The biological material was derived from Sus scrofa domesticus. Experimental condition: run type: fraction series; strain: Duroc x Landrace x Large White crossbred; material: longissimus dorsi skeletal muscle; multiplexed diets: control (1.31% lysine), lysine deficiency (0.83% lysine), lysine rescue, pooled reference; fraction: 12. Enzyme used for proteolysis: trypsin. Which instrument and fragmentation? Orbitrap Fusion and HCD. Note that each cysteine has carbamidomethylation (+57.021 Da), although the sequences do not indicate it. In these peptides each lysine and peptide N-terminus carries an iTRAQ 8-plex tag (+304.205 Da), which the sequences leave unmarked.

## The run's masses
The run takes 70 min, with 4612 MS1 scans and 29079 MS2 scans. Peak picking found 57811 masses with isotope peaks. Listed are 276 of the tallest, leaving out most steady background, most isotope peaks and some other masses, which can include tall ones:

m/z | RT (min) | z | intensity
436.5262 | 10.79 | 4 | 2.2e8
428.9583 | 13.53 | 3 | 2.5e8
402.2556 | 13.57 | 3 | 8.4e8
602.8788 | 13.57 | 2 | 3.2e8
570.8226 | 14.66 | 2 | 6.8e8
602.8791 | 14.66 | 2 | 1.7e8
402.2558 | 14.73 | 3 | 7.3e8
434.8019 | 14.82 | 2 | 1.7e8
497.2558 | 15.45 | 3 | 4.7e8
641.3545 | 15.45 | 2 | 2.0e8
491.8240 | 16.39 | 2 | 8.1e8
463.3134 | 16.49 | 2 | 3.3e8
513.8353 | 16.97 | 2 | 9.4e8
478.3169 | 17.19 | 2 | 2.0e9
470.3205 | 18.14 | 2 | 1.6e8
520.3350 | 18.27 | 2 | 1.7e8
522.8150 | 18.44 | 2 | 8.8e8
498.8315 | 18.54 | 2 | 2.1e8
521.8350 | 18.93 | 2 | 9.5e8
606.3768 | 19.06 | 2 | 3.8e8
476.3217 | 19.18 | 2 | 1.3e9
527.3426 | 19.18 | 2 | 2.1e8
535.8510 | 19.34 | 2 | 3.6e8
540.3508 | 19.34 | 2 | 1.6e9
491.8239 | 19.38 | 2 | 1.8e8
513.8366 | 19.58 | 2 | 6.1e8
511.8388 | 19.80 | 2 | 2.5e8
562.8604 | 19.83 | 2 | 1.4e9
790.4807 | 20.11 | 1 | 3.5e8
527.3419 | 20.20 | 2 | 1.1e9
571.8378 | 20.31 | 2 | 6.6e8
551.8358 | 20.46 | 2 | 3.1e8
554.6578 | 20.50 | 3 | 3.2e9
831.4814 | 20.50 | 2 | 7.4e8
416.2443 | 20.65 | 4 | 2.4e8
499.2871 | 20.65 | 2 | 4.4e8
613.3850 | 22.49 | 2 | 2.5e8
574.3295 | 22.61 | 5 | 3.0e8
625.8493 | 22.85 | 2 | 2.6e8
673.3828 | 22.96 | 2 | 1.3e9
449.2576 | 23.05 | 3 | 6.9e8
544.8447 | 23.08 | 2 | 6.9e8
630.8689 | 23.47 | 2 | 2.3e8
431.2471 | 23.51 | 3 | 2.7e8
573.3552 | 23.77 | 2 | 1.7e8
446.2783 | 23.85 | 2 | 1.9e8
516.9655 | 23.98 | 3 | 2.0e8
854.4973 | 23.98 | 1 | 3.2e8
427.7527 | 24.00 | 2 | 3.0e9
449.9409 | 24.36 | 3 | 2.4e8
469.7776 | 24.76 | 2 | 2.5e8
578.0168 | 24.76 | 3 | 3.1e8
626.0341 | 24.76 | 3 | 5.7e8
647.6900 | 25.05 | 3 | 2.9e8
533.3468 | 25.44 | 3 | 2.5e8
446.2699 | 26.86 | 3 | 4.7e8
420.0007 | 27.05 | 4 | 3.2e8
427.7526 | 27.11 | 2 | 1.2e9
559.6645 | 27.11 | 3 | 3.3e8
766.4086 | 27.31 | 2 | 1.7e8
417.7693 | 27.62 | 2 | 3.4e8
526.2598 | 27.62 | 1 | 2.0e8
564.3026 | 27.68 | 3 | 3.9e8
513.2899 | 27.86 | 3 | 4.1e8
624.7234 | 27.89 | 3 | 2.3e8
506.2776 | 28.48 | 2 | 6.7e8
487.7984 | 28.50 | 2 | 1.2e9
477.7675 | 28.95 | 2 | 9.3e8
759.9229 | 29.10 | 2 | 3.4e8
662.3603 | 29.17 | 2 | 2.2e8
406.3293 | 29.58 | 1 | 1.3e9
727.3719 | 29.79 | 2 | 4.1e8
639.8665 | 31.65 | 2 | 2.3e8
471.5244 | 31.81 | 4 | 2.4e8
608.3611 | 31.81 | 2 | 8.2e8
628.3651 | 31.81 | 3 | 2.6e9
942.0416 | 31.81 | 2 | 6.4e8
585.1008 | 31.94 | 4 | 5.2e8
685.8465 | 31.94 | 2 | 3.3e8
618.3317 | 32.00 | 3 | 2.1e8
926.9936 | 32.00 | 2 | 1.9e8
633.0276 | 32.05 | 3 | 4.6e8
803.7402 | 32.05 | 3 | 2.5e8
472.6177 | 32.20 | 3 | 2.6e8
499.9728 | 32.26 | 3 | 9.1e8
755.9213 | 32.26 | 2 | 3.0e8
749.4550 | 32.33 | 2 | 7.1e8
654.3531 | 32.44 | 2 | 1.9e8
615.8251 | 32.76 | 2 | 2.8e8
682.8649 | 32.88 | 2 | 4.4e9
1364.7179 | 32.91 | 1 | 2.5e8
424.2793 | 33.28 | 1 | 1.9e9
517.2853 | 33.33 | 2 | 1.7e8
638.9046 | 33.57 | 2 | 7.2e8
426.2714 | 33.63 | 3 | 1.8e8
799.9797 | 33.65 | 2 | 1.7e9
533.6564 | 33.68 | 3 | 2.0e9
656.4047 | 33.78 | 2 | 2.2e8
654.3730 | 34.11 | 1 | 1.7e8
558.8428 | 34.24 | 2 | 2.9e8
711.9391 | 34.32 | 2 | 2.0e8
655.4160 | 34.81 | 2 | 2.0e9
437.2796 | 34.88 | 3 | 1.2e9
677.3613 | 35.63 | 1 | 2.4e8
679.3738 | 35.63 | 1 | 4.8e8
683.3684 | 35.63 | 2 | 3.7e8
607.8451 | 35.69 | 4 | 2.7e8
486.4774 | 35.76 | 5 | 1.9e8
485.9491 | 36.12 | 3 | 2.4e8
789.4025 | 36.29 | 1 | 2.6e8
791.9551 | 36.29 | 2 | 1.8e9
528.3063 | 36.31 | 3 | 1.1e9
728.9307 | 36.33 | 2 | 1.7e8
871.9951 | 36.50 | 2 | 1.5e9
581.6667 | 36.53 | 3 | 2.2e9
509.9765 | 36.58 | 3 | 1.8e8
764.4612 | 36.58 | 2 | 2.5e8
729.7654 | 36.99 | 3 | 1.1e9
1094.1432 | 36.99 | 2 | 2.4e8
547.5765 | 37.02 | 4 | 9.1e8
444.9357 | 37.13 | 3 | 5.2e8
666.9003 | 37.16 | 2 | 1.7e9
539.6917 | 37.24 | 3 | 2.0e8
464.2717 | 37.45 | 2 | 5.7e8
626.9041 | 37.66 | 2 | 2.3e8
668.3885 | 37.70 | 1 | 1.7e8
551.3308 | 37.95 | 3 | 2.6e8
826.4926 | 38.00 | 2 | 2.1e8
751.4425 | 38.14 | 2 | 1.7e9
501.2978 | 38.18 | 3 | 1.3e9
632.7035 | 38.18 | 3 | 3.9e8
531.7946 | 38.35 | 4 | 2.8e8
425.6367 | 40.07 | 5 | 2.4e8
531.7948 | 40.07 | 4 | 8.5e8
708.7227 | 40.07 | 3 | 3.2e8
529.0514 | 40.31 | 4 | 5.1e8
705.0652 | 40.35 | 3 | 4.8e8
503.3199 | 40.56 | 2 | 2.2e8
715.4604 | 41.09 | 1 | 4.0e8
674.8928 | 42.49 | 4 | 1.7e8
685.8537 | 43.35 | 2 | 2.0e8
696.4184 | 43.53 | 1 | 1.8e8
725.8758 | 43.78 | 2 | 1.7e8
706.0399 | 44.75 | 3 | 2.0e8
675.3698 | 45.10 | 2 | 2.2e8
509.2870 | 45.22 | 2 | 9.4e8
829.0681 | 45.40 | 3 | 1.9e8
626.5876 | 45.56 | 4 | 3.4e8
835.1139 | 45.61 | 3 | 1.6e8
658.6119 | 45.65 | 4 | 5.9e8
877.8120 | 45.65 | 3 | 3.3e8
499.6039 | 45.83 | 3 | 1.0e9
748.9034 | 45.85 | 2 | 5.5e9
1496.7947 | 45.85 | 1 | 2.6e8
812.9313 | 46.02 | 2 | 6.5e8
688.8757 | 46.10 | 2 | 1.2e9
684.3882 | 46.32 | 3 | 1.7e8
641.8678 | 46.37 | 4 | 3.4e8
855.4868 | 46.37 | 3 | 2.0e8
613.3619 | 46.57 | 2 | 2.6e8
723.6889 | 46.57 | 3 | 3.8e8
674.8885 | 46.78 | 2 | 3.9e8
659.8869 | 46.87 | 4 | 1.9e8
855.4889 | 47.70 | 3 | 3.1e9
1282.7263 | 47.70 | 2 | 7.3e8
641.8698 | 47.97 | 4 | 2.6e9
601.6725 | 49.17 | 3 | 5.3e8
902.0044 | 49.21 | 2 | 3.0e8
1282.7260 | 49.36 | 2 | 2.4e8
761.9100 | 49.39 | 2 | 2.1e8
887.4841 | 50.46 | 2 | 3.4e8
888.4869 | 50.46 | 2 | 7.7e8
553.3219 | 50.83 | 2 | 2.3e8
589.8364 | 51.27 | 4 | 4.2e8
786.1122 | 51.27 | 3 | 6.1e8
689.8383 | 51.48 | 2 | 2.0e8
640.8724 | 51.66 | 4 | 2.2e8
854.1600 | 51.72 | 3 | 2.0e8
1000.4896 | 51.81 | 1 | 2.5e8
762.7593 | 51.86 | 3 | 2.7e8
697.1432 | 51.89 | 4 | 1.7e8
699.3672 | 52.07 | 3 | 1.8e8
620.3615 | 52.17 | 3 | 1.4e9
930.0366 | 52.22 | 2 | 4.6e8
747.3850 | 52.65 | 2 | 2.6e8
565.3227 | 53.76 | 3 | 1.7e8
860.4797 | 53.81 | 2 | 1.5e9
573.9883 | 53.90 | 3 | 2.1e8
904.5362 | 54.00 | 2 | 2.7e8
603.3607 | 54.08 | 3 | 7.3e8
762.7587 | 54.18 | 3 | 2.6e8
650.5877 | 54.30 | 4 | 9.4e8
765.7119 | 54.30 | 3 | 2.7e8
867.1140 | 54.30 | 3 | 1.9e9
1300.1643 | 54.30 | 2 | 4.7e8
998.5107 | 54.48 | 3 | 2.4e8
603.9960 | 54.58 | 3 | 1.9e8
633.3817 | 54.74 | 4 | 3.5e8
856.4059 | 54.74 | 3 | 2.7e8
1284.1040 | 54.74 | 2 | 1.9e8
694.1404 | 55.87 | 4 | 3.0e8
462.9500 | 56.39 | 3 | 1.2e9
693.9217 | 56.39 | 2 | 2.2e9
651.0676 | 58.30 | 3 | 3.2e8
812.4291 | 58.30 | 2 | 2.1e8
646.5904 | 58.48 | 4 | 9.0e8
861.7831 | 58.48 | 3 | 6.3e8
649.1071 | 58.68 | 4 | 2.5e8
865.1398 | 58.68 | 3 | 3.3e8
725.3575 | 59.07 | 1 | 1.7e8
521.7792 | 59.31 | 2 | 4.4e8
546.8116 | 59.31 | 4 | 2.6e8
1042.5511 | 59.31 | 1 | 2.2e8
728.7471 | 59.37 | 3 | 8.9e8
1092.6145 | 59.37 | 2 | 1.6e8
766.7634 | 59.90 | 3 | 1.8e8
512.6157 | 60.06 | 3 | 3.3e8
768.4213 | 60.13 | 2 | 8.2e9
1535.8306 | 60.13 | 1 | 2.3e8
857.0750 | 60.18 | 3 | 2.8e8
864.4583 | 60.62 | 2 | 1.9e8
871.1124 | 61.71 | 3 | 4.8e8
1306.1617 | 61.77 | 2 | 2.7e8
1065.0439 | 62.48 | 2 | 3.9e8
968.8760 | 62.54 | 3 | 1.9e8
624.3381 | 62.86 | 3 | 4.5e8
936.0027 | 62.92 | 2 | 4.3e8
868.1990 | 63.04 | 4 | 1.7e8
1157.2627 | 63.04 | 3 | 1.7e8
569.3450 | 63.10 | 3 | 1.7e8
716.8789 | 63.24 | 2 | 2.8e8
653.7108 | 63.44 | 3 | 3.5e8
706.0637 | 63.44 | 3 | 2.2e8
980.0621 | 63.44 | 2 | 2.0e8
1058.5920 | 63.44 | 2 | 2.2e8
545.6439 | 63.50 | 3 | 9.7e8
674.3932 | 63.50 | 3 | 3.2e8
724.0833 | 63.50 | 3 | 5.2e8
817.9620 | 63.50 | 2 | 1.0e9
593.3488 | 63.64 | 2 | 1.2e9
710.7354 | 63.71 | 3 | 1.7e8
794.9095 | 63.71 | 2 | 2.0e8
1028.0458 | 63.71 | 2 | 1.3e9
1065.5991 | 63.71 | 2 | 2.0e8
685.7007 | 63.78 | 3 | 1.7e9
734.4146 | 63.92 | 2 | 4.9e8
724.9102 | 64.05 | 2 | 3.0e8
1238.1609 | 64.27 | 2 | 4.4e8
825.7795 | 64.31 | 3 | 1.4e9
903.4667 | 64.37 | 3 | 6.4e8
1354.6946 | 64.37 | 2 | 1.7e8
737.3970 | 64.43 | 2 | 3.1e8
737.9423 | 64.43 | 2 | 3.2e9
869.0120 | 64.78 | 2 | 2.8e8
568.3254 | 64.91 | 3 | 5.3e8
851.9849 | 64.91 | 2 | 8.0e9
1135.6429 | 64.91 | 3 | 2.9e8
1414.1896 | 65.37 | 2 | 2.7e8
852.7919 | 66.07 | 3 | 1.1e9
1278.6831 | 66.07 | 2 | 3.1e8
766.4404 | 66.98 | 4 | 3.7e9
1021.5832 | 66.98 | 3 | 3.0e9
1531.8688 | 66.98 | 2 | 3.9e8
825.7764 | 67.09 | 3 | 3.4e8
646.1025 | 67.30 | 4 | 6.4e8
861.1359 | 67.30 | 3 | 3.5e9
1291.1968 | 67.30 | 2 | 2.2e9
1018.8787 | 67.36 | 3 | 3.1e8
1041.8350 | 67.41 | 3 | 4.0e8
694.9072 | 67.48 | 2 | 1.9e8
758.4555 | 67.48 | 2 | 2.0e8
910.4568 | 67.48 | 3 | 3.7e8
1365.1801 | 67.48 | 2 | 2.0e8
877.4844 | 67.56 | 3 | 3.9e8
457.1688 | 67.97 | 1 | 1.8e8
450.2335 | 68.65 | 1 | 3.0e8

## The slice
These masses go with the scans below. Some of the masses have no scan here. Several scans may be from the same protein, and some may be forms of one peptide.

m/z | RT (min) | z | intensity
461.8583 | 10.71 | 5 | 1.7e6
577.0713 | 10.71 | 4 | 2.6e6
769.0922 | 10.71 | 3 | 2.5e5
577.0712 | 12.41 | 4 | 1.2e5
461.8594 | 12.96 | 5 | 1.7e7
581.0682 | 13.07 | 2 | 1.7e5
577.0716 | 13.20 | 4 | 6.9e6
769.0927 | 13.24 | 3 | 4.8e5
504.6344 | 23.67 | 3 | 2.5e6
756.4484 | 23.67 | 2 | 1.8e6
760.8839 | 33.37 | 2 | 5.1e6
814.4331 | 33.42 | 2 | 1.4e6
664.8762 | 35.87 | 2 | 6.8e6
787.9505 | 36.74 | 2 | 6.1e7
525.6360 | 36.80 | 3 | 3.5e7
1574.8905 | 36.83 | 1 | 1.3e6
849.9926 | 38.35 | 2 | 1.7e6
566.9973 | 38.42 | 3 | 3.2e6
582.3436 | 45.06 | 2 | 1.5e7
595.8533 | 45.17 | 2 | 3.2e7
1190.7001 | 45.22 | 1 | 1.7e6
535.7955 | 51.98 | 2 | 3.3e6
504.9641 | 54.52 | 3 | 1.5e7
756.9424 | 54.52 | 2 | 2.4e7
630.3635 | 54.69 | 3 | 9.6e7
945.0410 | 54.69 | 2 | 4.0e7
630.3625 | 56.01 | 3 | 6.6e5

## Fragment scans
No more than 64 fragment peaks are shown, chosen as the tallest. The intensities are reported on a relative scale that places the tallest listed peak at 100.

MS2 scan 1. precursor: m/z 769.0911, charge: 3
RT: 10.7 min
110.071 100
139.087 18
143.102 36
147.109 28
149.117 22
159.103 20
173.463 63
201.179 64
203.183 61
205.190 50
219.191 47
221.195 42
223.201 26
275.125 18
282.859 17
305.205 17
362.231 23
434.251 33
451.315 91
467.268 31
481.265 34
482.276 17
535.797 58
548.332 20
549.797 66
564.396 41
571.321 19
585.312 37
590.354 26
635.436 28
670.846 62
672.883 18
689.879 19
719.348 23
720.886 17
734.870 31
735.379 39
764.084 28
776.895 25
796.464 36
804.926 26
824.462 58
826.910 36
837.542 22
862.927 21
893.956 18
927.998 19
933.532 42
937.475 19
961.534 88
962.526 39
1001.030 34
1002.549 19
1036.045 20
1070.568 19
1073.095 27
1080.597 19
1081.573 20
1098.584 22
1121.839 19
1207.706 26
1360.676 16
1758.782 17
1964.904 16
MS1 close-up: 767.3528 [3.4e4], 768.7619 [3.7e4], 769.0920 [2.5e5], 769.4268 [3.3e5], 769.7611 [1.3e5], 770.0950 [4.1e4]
Fragment ions: 451.315 y1 +K | 564.396 y2 +L | 635.436 y3 +A | 837.542 y5 +TT | 1207.706 y9 | 672.883 y10²⁺ +H | 434.251 b1 +E | 590.354 b2 +R | 824.462 b4 +PH | 961.534 b5 +H | 481.265 b5²⁺ | 1098.584 b6 +H | 549.797 b6²⁺ | 585.312 b7²⁺ +A | 670.846 b9²⁺ +GN | 734.870 b10²⁺ +Q | 927.998 b14²⁺ | 1081.573 b6-NH3 | 776.895 b11-NH3²⁺ | 826.910 b12-H2O²⁺ | 862.927 b13-NH3²⁺ | 933.532 a5 | 275.125 HH internal | 110.071 Imm-H
ID: ERPHHHAGNQTTALK, probability 99%
Protein: Nebulin isoform 3 (A0A481BBQ7)

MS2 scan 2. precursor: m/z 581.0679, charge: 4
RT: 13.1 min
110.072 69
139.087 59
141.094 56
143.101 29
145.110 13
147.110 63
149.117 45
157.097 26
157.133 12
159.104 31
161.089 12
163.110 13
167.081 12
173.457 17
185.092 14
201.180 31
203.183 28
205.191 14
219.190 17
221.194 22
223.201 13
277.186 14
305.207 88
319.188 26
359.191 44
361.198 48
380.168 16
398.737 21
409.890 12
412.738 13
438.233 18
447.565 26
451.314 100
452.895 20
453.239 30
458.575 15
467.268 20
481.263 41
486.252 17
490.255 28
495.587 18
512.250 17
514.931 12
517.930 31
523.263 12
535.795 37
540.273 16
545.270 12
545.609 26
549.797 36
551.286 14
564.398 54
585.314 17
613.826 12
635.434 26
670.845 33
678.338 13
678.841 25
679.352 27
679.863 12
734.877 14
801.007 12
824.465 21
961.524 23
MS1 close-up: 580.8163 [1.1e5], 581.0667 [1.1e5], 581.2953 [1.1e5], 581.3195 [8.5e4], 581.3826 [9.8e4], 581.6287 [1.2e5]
Fragment ions: -
ID: not identified

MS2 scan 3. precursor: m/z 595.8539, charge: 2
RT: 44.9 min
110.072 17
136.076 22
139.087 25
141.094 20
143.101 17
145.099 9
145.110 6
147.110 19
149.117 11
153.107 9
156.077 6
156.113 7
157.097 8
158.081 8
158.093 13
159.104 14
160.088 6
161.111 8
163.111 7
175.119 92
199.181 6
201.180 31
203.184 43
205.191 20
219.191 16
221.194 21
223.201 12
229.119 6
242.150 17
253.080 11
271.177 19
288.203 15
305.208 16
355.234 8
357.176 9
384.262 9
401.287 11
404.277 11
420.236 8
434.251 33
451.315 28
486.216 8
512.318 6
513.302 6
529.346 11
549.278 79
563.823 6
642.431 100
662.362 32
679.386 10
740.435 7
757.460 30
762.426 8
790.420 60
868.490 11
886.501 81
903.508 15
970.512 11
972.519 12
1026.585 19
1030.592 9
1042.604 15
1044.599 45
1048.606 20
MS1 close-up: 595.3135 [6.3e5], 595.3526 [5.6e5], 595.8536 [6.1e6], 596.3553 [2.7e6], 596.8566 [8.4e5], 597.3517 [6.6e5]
Fragment ions: 175.119 y1 +R | 288.203 y2 +L | 401.287 y3 +I | 529.346 y4 +Q | 642.431 y5 +L | 757.460 y6 +D | 434.251 b1 +E | 549.278 b2 +D | 662.362 b3 +L | 790.420 b4 +Q | 903.508 b5 +I | 158.093 y1-NH3 | 271.177 y2-NH3 | 384.262 y3-NH3 | 512.318 y4-NH3 | 740.435 y6-NH3 | 762.426 a4 | 229.119 DL internal | 242.150 LQ internal | 355.234 LQI internal | 357.176 DLQ internal
ID: EDLQILR, probability 99%
Protein: Nebulin isoform 3 (A0A481BBQ7)

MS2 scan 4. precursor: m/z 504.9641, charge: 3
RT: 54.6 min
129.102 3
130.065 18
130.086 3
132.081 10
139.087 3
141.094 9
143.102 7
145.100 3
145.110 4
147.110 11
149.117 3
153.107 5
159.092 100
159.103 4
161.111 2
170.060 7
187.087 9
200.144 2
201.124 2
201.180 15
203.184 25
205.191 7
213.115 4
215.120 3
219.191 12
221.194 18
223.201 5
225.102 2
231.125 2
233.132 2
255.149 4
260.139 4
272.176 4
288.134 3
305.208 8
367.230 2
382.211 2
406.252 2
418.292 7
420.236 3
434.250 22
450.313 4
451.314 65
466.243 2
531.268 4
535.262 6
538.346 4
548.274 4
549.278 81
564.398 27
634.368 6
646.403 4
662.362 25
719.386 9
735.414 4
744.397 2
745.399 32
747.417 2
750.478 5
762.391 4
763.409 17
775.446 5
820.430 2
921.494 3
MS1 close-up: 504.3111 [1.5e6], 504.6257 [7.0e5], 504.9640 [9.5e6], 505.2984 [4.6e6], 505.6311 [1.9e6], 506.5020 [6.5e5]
Fragment ions: 451.314 y1 +K | 564.398 y2 +L | 750.478 y3 +W | 434.250 b1 +E | 549.278 b2 +D | 662.362 b3 +L | 763.409 b4 +T | 367.230 y3-NH3²⁺ | 531.268 b2-H2O | 745.399 b4-H2O | 406.252 a1 | 634.368 a3 | 735.414 a4 | 260.139 TW-CO internal | 288.134 TW internal | 159.092 Imm-W | 305.208 intact tag
ID: EDLTWLK, probability 99%
Protein: Nebulin isoform 3 (A0A481BBQ7)

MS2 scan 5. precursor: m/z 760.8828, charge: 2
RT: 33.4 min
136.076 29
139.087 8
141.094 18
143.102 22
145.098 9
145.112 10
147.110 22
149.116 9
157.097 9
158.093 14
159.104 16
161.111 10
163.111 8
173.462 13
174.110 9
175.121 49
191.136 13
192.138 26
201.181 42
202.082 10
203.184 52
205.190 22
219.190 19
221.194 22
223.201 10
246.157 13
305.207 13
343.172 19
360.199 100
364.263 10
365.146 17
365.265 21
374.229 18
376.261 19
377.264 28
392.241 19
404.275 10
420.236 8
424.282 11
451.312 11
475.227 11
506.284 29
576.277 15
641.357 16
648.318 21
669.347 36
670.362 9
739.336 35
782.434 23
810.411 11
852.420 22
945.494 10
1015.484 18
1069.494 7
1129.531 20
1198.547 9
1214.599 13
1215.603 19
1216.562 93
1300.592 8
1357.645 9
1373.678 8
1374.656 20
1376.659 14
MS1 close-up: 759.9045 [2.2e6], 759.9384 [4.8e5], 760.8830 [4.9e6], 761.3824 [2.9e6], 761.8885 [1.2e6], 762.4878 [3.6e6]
Fragment ions: 175.121 y1 +R | 246.157 y2 +A | 360.199 y3 +N | 475.227 y4 +D | 576.277 y5 +T | 739.336 y6 +Y | 852.420 y7 +L | 1015.484 y8 +Y | 1129.531 y9 +N | 392.241 b1 +S | 506.284 b2 +N | 669.347 b3 +Y | 782.434 b4 +L | 945.494 b5 +Y | 158.093 y1-NH3 | 343.172 y3-NH3 | 641.357 a3 | 136.076 Imm-Y
ID: SNYLYTDNAR, probability 99%
Protein: Nebulin isoform 3 (A0A481BBQ7)

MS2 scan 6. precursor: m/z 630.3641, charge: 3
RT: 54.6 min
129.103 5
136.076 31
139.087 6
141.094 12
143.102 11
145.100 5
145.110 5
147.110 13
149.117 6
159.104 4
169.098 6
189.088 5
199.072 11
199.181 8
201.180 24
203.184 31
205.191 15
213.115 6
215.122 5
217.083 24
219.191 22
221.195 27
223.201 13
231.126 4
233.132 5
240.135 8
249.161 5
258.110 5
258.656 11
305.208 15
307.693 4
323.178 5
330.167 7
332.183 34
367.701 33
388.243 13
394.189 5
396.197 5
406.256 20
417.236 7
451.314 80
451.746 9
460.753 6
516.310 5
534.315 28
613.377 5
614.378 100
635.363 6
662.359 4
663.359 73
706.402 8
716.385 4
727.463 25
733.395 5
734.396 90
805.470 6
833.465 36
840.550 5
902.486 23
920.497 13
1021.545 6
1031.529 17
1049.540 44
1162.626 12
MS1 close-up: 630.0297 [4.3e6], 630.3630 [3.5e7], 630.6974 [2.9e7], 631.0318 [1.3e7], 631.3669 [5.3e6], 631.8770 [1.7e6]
Fragment ions: 451.314 y1 +K | 614.378 y2 +Y | 307.693 y2²⁺ | 727.463 y3 +I | 840.550 y4 +L | 406.256 b1 +T | 534.315 b2 +Q | 663.359 b3 +E | 734.396 b4 +A | 833.465 b5 +V | 920.497 b6 +S | 1049.540 b7 +E | 1162.626 b8 +L | 516.310 b2-H2O | 716.385 b4-H2O | 902.486 b6-H2O | 1031.529 b7-H2O | 635.363 a3 | 706.402 a4 | 805.470 a5 | 1021.545 a7 | 189.088 SE-CO internal | 199.072 SE-H2O internal | 217.083 SE internal | 258.110 QE internal | 330.167 SEL internal | 136.076 Imm-Y
ID: TQEAVSELIYK, probability 99%
Protein: Nebulin isoform 3 (A0A481BBQ7)

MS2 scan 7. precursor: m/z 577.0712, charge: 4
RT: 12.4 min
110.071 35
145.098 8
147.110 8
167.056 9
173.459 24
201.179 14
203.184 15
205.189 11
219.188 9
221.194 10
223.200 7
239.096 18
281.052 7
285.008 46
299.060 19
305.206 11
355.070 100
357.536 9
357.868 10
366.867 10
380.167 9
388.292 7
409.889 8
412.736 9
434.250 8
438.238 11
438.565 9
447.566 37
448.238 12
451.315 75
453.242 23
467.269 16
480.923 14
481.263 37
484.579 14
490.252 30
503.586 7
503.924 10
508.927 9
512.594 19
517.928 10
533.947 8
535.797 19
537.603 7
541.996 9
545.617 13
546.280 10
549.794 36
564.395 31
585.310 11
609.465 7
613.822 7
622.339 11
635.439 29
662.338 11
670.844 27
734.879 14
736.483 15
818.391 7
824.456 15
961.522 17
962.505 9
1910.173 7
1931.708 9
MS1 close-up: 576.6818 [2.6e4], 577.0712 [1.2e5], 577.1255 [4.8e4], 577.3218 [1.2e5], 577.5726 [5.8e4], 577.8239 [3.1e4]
The same neutral mass as scan 1, at another charge, but 2 min later. The peaks in common include that scan's b5²⁺, b6²⁺, b7²⁺, b9²⁺, b10²⁺, y1, y2 and y3.
Fragment ions: 451.315 y1 +K | 564.395 y2 +L | 635.439 y3 +A | 736.483 y4 +T | 434.250 b1 +E | 824.456 b4 +RPH | 412.736 b4²⁺ | 961.522 b5 +H | 481.263 b5²⁺ | 549.794 b6²⁺ +H | 366.867 b6³⁺ | 585.310 b7²⁺ +A | 613.822 b8²⁺ +G | 670.844 b9²⁺ +N | 447.566 b9³⁺ | 734.879 b10²⁺ +Q | 490.252 b10³⁺ | 662.338 b9-NH3²⁺ | 380.167 HAGN internal | 110.071 Imm-H
ID: ERPHHHAGNQTTALK, probability 99%
Protein: Nebulin isoform 3 (A0A481BBQ7)

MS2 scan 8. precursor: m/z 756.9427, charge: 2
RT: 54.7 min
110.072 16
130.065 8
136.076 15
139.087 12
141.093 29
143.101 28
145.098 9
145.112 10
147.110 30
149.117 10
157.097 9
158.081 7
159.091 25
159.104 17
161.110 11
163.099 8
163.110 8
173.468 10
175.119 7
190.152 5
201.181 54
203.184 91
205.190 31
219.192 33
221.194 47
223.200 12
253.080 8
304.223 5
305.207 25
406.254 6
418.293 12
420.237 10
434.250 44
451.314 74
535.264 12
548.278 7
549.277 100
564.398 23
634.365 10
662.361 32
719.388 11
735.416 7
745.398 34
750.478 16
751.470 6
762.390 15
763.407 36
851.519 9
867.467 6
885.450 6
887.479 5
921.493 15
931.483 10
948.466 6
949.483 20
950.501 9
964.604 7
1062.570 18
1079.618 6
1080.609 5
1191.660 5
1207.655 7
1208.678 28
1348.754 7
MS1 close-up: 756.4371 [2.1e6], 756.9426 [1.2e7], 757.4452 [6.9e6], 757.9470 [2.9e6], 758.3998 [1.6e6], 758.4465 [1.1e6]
The same neutral mass as scan 4, at another charge and at about the same time. Shared peaks include scan 4's b1, b2, b3, b4, y1, y2 and y3.
Fragment ions: 451.314 y1 +K | 564.398 y2 +L | 750.478 y3 +W | 851.519 y4 +T | 964.604 y5 +L | 434.250 b1 +E | 549.277 b2 +D | 662.361 b3 +L | 763.407 b4 +T | 949.483 b5 +W | 1062.570 b6 +L | 745.398 b4-H2O | 931.483 b5-H2O | 406.254 a1 | 634.365 a3 | 735.416 a4 | 921.493 a5 | 159.091 Imm-W | 305.207 intact tag
ID: EDLTWLK, probability 99%
Protein: Nebulin isoform 3 (A0A481BBQ7)

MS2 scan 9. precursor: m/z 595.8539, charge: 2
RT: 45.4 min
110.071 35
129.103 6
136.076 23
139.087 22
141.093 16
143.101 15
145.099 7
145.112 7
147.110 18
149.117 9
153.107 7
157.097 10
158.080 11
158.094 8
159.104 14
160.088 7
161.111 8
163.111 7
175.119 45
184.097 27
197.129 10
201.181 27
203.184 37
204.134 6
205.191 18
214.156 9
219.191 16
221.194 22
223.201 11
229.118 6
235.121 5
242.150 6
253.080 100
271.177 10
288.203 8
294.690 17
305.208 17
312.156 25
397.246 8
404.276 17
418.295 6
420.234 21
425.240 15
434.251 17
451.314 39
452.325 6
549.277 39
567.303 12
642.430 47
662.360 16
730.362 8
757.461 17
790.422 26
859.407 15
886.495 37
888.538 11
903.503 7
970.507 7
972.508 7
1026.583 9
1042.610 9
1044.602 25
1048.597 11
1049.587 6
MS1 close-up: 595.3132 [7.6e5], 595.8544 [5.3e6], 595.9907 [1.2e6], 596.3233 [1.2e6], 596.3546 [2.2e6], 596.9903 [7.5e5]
The same precursor as scan 3. Recurring here: scan 3's b2, b3, b4, b5, y1, y2, y5 and y6.
Fragment ions: 175.119 y1 +R | 288.203 y2 +L | 642.430 y5 +LQI | 757.461 y6 +D | 434.251 b1 +E | 549.277 b2 +D | 662.360 b3 +L | 790.422 b4 +Q | 903.503 b5 +I | 158.094 y1-NH3 | 271.177 y2-NH3 | 886.495 b5-NH3
ID: EDLQILR, probability 98%
Protein: Nebulin isoform 3 (A0A481BBQ7)

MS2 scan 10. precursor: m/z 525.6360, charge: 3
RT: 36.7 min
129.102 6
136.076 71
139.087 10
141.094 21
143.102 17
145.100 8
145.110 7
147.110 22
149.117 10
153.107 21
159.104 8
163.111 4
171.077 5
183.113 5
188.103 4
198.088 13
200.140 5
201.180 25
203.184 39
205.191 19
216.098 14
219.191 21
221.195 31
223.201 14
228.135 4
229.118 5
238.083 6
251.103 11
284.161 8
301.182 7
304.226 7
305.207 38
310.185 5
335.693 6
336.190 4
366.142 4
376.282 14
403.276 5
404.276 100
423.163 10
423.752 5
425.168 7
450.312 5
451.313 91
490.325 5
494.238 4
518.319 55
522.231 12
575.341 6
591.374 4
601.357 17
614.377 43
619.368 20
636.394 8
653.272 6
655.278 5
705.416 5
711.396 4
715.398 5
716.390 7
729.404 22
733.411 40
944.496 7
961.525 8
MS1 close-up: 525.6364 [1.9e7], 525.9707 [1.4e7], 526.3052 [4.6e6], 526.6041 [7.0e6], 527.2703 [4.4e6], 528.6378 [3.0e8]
Fragment ions: 451.313 y1 +K | 614.377 y2 +Y | 729.404 y3 +D | 404.276 b1 +V | 518.319 b2 +N | 619.368 b3 +T | 733.411 b4 +N | 961.525 b6 +LD | 711.396 y3-H2O | 601.357 b3-H2O | 715.398 b4-H2O | 716.390 b4-NH3 | 944.496 b6-NH3 | 376.282 a1 | 490.325 a2 | 591.374 a3 | 705.416 a4 | 188.103 NT-CO internal | 198.088 NT-H2O internal | 200.140 NL-CO internal | 216.098 NT internal | 228.135 NL internal | 229.118 LD internal | 136.076 Imm-Y
ID: VNTNLDYK, probability 99%
Protein: Nebulin isoform 3 (A0A481BBQ7)

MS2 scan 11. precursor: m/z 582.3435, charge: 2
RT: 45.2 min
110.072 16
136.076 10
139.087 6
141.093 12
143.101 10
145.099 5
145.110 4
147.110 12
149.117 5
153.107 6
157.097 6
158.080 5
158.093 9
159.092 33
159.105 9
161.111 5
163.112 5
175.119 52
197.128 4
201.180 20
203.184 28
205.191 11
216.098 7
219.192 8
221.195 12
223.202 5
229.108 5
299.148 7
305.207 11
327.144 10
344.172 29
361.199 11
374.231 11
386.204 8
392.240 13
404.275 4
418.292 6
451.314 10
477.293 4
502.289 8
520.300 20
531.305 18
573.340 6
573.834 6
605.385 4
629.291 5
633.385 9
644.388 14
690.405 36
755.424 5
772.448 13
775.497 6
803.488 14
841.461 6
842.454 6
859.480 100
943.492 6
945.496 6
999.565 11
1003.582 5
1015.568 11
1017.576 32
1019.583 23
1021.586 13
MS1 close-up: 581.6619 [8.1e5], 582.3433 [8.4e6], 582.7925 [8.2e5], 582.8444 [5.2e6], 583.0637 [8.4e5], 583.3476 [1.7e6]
Fragment ions: 175.119 y1 +R | 361.199 y2 +W | 531.305 y4 +GI | 644.388 y5 +L | 772.448 y6 +Q | 392.240 b1 +S | 520.300 b2 +Q | 633.385 b3 +L | 690.405 b4 +G | 803.488 b5 +I | 158.093 y1-NH3 | 344.172 y2-NH3 | 755.424 y6-NH3 | 502.289 b2-H2O | 605.385 a3 | 775.497 a5 | 573.340 p-H2O²⁺ | 573.834 p-NH3²⁺ | 159.092 Imm-W
ID: SQLGIWR, probability 99%
Protein: Nebulin isoform 3 (A0A481BBQ7)

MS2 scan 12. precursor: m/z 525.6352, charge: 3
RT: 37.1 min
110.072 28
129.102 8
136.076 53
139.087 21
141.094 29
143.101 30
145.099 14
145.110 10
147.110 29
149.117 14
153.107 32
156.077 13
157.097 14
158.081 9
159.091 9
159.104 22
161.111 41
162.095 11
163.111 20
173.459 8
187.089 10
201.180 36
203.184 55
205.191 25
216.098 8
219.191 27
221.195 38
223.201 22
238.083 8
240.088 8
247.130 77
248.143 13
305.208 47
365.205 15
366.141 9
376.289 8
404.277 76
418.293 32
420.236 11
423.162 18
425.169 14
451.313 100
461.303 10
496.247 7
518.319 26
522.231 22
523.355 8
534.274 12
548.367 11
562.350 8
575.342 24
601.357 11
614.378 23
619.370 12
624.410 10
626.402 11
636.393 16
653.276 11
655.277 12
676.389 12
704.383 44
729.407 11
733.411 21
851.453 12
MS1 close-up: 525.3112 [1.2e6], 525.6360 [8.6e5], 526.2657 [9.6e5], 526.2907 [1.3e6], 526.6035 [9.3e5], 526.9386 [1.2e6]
The same precursor as scan 10 and at about the same time. Recurring here: scan 10's b1, b2, b3, b4, y1, y2 and y3.
Fragment ions: 451.313 y1 +K | 614.378 y2 +Y | 729.407 y3 +D | 365.205 y3²⁺ | 404.277 b1 +V | 518.319 b2 +N | 619.370 b3 +T | 733.411 b4 +N | 601.357 b3-H2O | 376.289 a1 | 136.076 Imm-Y
ID: VNTNLDYK, probability 99%
Protein: Nebulin isoform 3 (A0A481BBQ7)

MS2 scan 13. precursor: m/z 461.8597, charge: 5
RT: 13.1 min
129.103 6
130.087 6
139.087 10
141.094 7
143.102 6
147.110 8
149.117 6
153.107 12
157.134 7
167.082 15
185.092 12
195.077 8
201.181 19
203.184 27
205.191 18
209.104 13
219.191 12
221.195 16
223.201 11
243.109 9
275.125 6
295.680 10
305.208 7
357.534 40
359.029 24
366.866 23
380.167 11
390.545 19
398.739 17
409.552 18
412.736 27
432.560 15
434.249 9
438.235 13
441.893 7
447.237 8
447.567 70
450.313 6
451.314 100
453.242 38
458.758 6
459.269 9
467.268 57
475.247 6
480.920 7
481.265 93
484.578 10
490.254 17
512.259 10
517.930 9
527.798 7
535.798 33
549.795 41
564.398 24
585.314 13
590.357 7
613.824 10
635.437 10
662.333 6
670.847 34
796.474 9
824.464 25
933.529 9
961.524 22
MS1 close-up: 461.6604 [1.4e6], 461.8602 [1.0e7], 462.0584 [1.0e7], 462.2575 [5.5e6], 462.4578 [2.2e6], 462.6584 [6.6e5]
The same neutral mass as scan 7, at another charge. The peaks in common include scan 7's b7²⁺, b8²⁺, b9²⁺, b9³⁺, b10³⁺, y1, y2 and y3.
Fragment ions: 451.314 y1 +K | 564.398 y2 +L | 635.437 y3 +A | 434.249 b1 +E | 590.357 b2 +R | 295.680 b2²⁺ | 824.464 b4 +PH | 412.736 b4²⁺ | 961.524 b5 +H | 481.265 b5²⁺ | 549.795 b6²⁺ +H | 366.866 b6³⁺ | 585.314 b7²⁺ +A | 390.545 b7³⁺ | 613.824 b8²⁺ +G | 409.552 b8³⁺ | 670.847 b9²⁺ +N | 447.567 b9³⁺ | 490.254 b10³⁺ +Q | 662.333 b9-NH3²⁺ | 796.474 a4 | 933.529 a5 | 209.104 HA internal | 243.109 NQ internal | 275.125 HH internal | 380.167 HAGN internal
ID: ERPHHHAGNQTTALK, probability 99%
Protein: Nebulin isoform 3 (A0A481BBQ7)

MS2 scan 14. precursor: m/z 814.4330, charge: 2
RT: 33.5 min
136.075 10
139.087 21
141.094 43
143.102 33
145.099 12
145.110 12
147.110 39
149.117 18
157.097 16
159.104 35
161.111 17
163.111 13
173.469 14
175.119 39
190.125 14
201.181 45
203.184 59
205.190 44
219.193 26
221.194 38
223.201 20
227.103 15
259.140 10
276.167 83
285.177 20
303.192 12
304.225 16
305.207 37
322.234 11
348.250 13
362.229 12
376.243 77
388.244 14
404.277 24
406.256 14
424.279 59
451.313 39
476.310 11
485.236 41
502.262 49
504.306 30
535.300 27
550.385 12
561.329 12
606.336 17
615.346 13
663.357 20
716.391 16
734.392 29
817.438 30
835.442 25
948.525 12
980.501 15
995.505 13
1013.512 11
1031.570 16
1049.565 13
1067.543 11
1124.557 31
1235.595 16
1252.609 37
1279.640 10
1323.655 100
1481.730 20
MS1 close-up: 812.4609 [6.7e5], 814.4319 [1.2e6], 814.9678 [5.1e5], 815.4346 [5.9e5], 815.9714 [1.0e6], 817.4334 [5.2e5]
Fragment ions: 175.119 y1 +R | 276.167 y2 +T | 502.262 y4 +PE | 615.346 y5 +L | 716.391 y6 +T | 817.438 y7 +T | 980.501 y8 +Y | 1067.543 y9 +S | 1124.557 y10 +G | 1252.609 y11 +Q | 376.243 b1 +A | 504.306 b2 +Q | 561.329 b3 +G | 1013.512 b7 | 259.140 y2-NH3 | 485.236 y4-NH3 | 1235.595 y11-NH3 | 995.505 b7-H2O | 348.250 a1 | 476.310 a2 | 136.075 Imm-Y
ID: AQGSYTTLPETR, probability 99%
Protein: Nebulin isoform 3 (A0A481BBQ7)

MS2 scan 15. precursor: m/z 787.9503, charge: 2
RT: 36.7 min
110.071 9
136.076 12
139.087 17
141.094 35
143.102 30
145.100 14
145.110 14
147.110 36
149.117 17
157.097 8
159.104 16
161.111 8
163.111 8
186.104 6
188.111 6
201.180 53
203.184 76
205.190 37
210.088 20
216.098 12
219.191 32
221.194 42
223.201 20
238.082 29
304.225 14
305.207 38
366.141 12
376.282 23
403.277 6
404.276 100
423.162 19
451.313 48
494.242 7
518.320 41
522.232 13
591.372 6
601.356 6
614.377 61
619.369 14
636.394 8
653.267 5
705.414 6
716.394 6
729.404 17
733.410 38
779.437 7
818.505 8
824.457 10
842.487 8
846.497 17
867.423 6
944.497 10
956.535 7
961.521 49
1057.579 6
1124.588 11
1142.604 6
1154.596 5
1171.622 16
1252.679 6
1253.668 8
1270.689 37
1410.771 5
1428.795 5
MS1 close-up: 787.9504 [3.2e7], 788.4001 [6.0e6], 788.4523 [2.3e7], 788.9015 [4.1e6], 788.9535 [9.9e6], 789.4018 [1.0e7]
The same neutral mass as scan 10, at another charge and at about the same time. Shared peaks include scan 10's b1, b2, b3, b4, b6, y1, y2 and y3.
Fragment ions: 451.313 y1 +K | 614.377 y2 +Y | 729.404 y3 +D | 842.487 y4 +L | 956.535 y5 +N | 1057.579 y6 +T | 1171.622 y7 +N | 404.276 b1 +V | 518.320 b2 +N | 619.369 b3 +T | 733.410 b4 +N | 846.497 b5 +L | 961.521 b6 +D | 1124.588 b7 +Y | 1154.596 y7-NH3 | 601.356 b3-H2O | 944.497 b6-NH3 | 376.282 a1 | 591.372 a3 | 705.414 a4 | 818.505 a5 | 779.437 p-NH3²⁺ | 136.076 Imm-Y
ID: VNTNLDYK, probability 99%
Protein: Nebulin isoform 3 (A0A481BBQ7)

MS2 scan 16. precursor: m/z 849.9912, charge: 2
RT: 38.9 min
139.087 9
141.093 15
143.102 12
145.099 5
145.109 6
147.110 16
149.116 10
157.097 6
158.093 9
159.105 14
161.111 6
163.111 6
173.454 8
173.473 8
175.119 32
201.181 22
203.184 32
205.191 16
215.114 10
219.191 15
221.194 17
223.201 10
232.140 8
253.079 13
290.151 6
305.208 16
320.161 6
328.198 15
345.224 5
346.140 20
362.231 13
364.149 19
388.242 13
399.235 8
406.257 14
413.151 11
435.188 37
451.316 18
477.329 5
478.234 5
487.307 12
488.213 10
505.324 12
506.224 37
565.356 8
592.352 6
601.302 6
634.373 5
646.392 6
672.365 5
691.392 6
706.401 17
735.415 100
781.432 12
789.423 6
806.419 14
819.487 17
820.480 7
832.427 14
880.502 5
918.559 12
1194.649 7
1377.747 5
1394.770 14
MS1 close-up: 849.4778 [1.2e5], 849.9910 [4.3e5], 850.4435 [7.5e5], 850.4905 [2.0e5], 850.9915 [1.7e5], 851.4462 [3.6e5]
Fragment ions: 451.316 y1 +K | 565.356 y2 +N | 781.432 y4 +SE | 880.502 y5 +V | 1194.649 y8 +SNL | 406.257 b1 +T | 505.324 b2 +V | 592.352 b3 +S | 706.401 b4 +N | 819.487 b5 +L | 918.559 b6 +V | 487.307 b2-H2O | 477.329 a2
ID: TVSNLVSENK, probability 99%
Protein: Nebulin isoform 3 (A0A481BBQ7)

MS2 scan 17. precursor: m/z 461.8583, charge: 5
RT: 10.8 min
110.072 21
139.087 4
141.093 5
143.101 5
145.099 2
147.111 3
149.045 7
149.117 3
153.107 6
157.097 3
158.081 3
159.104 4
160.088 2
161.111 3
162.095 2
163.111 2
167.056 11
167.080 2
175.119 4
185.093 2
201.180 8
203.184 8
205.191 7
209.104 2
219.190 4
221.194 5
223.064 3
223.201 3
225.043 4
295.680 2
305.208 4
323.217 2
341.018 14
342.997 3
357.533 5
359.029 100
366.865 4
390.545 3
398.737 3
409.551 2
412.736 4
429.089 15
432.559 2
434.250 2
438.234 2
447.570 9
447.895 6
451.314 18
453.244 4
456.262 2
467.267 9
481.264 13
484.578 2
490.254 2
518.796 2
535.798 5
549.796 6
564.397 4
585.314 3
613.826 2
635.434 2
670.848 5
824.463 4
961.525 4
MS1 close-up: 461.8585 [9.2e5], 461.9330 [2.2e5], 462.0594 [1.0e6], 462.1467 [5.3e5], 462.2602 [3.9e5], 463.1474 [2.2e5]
Same neutral mass as scan 7, in a different charge state, but 2 min earlier. Recurring here: that scan's b7²⁺, b8²⁺, b9²⁺, b9³⁺, b10³⁺, y1, y2 and y3.
Fragment ions: 451.314 y1 +K | 564.397 y2 +L | 635.434 y3 +A | 434.250 b1 +E | 295.680 b2²⁺ +R | 824.463 b4 +PH | 412.736 b4²⁺ | 961.525 b5 +H | 481.264 b5²⁺ | 549.796 b6²⁺ +H | 366.865 b6³⁺ | 585.314 b7²⁺ +A | 390.545 b7³⁺ | 613.826 b8²⁺ +G | 409.551 b8³⁺ | 670.848 b9²⁺ +N | 447.570 b9³⁺ | 490.254 b10³⁺ +Q | 110.072 Imm-H
ID: ERPHHHAGNQTTALK, probability 99%
Protein: Nebulin isoform 3 (A0A481BBQ7)

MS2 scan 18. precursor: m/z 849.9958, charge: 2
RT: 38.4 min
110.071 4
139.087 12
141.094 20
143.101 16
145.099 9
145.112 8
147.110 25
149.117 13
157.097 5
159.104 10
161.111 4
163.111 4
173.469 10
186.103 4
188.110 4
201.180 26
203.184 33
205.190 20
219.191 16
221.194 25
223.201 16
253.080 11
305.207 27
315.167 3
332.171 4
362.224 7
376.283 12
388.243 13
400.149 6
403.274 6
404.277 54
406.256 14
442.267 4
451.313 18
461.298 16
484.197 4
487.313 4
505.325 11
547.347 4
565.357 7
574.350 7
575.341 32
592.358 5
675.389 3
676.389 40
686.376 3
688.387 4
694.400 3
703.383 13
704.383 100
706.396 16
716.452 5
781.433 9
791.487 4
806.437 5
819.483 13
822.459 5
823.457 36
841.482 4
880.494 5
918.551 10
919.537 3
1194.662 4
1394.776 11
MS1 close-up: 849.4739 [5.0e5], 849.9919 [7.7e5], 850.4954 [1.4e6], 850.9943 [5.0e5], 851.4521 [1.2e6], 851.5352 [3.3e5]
The same precursor as scan 16. The peaks in common include that scan's b4, b5, b6, y1, y2, y4, y5 and y8.
Fragment ions: 451.313 y1 +K | 565.357 y2 +N | 694.400 y3 +E | 781.433 y4 +S | 880.494 y5 +V | 1194.662 y8 +SNL | 406.256 b1 +T | 505.325 b2 +V | 592.358 b3 +S | 706.396 b4 +N | 819.483 b5 +L | 918.551 b6 +V | 547.347 y2-H2O | 676.389 y3-H2O | 487.313 b2-H2O | 574.350 b3-H2O | 688.387 b4-H2O | 791.487 a5 | 841.482 p-NH3²⁺ | 315.167 SNL internal
ID: TVSNLVSENK, probability 99%
Protein: Nebulin isoform 3 (A0A481BBQ7)

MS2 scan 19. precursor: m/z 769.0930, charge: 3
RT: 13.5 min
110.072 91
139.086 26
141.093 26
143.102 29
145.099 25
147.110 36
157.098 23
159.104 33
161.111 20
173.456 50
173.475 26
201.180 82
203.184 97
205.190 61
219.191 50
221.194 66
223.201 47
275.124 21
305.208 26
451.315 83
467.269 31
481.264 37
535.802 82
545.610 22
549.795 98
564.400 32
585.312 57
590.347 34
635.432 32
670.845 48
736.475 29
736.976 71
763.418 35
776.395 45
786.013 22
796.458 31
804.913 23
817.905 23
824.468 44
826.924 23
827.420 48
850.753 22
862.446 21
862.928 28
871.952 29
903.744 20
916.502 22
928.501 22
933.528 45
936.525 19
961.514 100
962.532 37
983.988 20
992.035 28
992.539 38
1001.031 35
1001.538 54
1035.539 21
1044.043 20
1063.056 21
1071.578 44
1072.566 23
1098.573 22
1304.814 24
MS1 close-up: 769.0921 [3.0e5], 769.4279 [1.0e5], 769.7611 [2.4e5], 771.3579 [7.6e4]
The same neutral mass as scan 7, at another charge. The peaks in common include that scan's b5²⁺, b6²⁺, b7²⁺, b9²⁺, y1, y2, y3 and y4.
Fragment ions: 451.315 y1 +K | 564.400 y2 +L | 635.432 y3 +A | 736.475 y4 +T | 936.525 y14²⁺ | 590.347 b2 +ER | 824.468 b4 +PH | 961.514 b5 +H | 481.264 b5²⁺ | 1098.573 b6 +H | 549.795 b6²⁺ | 585.312 b7²⁺ +A | 670.845 b9²⁺ +GN | 776.395 b11-H2O²⁺ | 826.924 b12-H2O²⁺ | 827.420 b12-NH3²⁺ | 862.446 b13-H2O²⁺ | 862.928 b13-NH3²⁺ | 933.528 a5 | 763.418 p-NH3³⁺ | 110.072 Imm-H | 305.208 intact tag
ID: ERPHHHAGNQTTALK, probability 99%
Protein: Nebulin isoform 3 (A0A481BBQ7)

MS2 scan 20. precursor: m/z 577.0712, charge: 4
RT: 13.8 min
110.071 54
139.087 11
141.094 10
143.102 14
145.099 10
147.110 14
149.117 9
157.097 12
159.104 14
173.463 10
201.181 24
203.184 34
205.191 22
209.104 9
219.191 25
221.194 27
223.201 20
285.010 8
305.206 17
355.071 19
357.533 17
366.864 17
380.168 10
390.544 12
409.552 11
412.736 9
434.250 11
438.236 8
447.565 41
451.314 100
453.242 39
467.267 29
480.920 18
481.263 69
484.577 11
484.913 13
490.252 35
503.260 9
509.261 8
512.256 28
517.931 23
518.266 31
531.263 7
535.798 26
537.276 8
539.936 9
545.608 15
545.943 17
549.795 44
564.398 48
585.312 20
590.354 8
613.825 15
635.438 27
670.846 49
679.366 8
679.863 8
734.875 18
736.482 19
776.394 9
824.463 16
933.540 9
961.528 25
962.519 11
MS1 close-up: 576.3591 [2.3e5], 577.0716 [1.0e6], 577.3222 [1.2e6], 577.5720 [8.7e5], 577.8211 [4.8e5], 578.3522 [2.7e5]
Same precursor as scan 7. Shared peaks include that scan's b9²⁺, b9³⁺, b10²⁺, b10³⁺, y1, y2, y3 and y4.
Fragment ions: 451.314 y1 +K | 564.398 y2 +L | 635.438 y3 +A | 736.482 y4 +T | 434.250 b1 +E | 590.354 b2 +R | 824.463 b4 +PH | 412.736 b4²⁺ | 961.528 b5 +H | 481.263 b5²⁺ | 549.795 b6²⁺ +H | 366.864 b6³⁺ | 585.312 b7²⁺ +A | 390.544 b7³⁺ | 613.825 b8²⁺ +G | 409.552 b8³⁺ | 670.846 b9²⁺ +N | 447.565 b9³⁺ | 734.875 b10²⁺ +Q | 490.252 b10³⁺ | 776.394 b11-H2O²⁺ | 209.104 HA internal | 380.168 HAGN internal | 110.071 Imm-H
ID: ERPHHHAGNQTTALK, probability 99%
Protein: Nebulin isoform 3 (A0A481BBQ7)

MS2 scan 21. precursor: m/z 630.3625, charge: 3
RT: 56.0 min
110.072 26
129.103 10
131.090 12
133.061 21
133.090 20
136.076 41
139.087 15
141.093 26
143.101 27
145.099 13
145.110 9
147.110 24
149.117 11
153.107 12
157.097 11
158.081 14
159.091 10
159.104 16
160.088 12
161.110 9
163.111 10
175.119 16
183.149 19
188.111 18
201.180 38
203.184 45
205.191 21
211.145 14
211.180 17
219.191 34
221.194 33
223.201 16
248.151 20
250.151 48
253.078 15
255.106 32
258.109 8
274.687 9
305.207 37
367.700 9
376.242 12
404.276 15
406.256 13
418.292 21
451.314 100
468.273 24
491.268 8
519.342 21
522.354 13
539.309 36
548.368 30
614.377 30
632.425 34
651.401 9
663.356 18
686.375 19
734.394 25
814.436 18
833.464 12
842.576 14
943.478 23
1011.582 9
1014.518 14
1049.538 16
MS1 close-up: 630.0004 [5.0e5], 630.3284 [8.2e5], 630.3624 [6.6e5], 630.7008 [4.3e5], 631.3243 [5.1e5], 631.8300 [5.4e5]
Same precursor as scan 6. Recurring here: that scan's b1, b3, b4, b5, b7, y1 and y2.
Fragment ions: 451.314 y1 +K | 614.377 y2 +Y | 406.256 b1 +T | 663.356 b3 +QE | 734.394 b4 +A | 833.464 b5 +V | 1049.538 b7 +SE | 136.076 Imm-Y
ID: TQEAVSELIYK, probability 99%
Protein: Nebulin isoform 3 (A0A481BBQ7)

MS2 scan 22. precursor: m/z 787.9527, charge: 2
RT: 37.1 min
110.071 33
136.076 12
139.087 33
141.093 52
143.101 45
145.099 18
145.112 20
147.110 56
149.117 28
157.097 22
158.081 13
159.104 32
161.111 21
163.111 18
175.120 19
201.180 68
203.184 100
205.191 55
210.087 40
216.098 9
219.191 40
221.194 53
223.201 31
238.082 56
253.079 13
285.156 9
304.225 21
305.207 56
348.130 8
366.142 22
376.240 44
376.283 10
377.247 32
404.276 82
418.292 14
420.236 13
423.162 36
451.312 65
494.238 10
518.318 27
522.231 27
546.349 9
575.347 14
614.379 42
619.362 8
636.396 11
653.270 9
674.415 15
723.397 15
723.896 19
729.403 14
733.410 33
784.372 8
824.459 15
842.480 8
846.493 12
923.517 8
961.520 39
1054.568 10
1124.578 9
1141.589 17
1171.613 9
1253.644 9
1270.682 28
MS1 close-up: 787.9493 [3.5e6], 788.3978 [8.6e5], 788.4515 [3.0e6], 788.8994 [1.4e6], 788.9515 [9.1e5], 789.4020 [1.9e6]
Same neutral mass as scan 10, at another charge and at about the same time. The peaks in common include that scan's b1, b2, b3, b4, b6, y1, y2 and y3.
Fragment ions: 451.312 y1 +K | 614.379 y2 +Y | 729.403 y3 +D | 842.480 y4 +L | 1171.613 y7 +NTN | 404.276 b1 +V | 518.318 b2 +N | 619.362 b3 +T | 733.410 b4 +N | 846.493 b5 +L | 961.520 b6 +D | 1124.578 b7 +Y | 824.459 y4-H2O | 376.283 a1 | 136.076 Imm-Y | 305.207 intact tag
ID: VNTNLDYK, probability 99%
Protein: Nebulin isoform 3 (A0A481BBQ7)

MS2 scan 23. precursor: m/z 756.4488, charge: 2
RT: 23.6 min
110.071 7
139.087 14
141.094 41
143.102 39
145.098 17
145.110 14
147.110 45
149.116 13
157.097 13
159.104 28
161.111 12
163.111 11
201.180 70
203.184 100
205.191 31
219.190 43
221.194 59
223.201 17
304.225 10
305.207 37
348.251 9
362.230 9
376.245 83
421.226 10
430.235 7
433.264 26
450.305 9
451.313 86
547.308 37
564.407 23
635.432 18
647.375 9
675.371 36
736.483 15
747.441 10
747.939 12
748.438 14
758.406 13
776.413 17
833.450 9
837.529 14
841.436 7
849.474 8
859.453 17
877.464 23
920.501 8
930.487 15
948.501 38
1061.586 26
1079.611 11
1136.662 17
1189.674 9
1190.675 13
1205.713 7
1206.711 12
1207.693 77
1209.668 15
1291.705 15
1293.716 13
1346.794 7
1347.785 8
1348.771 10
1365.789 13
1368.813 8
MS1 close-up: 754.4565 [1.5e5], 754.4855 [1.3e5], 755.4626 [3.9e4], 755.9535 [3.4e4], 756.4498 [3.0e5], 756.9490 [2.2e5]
Against scan 1, this peptide measures about 793.37 Da lighter. Shared peaks include that scan's y1, y2, y3 and y5.
Fragment ions: 451.313 y1 +K | 564.407 y2 +L | 635.432 y3 +A | 736.483 y4 +T | 837.529 y5 +T | 1079.611 y7 +NQ | 1136.662 y8 +G | 376.245 b1 +A | 433.264 b2 +G | 547.308 b3 +N | 675.371 b4 +Q | 776.413 b5 +T | 877.464 b6 +T | 948.501 b7 +A | 1061.586 b8 +L | 758.406 b5-H2O | 859.453 b6-H2O | 930.487 b7-H2O | 348.251 a1 | 647.375 a4 | 920.501 a7 | 747.441 p-H2O²⁺ | 747.939 p-NH3²⁺ | 748.438 p-NH3²⁺ isotope
ID: AGNQTTALK, probability 99%
Protein: Nebulin isoform 3 (A0A481BBQ7)

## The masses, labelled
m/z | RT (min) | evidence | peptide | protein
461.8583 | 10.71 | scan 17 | ERPHHHAGNQTTALK | Nebulin isoform 3 (A0A481BBQ7)
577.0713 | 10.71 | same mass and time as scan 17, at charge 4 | ERPHHHAGNQTTALK | Nebulin isoform 3 (A0A481BBQ7)
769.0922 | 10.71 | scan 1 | ERPHHHAGNQTTALK | Nebulin isoform 3 (A0A481BBQ7)
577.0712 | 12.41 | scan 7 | ERPHHHAGNQTTALK | Nebulin isoform 3 (A0A481BBQ7)
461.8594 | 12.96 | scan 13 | ERPHHHAGNQTTALK | Nebulin isoform 3 (A0A481BBQ7)
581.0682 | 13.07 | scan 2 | unlabelled | -
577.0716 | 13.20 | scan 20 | ERPHHHAGNQTTALK | Nebulin isoform 3 (A0A481BBQ7)
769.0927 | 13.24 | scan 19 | ERPHHHAGNQTTALK | Nebulin isoform 3 (A0A481BBQ7)
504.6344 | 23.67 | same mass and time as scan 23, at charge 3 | AGNQTTALK | Nebulin isoform 3 (A0A481BBQ7)
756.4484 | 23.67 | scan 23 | AGNQTTALK | Nebulin isoform 3 (A0A481BBQ7)
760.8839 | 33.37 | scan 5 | SNYLYTDNAR | Nebulin isoform 3 (A0A481BBQ7)
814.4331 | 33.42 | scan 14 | AQGSYTTLPETR | Nebulin isoform 3 (A0A481BBQ7)
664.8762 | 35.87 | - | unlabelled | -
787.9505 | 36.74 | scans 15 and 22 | VNTNLDYK | Nebulin isoform 3 (A0A481BBQ7)
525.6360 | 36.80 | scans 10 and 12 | VNTNLDYK | Nebulin isoform 3 (A0A481BBQ7)
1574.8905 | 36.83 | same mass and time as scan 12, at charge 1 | VNTNLDYK | Nebulin isoform 3 (A0A481BBQ7)
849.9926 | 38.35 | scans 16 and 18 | TVSNLVSENK | Nebulin isoform 3 (A0A481BBQ7)
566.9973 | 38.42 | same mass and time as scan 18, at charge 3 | TVSNLVSENK | Nebulin isoform 3 (A0A481BBQ7)
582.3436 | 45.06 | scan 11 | SQLGIWR | Nebulin isoform 3 (A0A481BBQ7)
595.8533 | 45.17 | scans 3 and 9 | EDLQILR | Nebulin isoform 3 (A0A481BBQ7)
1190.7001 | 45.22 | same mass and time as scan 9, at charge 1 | EDLQILR | Nebulin isoform 3 (A0A481BBQ7)
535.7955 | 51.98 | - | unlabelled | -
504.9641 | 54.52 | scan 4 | EDLTWLK | Nebulin isoform 3 (A0A481BBQ7)
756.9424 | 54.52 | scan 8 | EDLTWLK | Nebulin isoform 3 (A0A481BBQ7)
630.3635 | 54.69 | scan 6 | TQEAVSELIYK | Nebulin isoform 3 (A0A481BBQ7)
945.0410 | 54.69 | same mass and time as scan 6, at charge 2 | TQEAVSELIYK | Nebulin isoform 3 (A0A481BBQ7)
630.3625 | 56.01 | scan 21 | TQEAVSELIYK | Nebulin isoform 3 (A0A481BBQ7)

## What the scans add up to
- Scans 1, 3, 4, 5, 6, 7, 8, 9, 10, 11, 12, 13, 14, 15, 16, 17, 18, 19, 20, 21, 22 and 23: 10 peptides of Nebulin isoform 3 (A0A481BBQ7). These scans cover residues 5020-5030, 5066-5072, 5095-5104, 5176-5190, 5280-5286, 5311-5317, 5514-5521, 5615-5624 and 5634-5645 of its 6704 residues.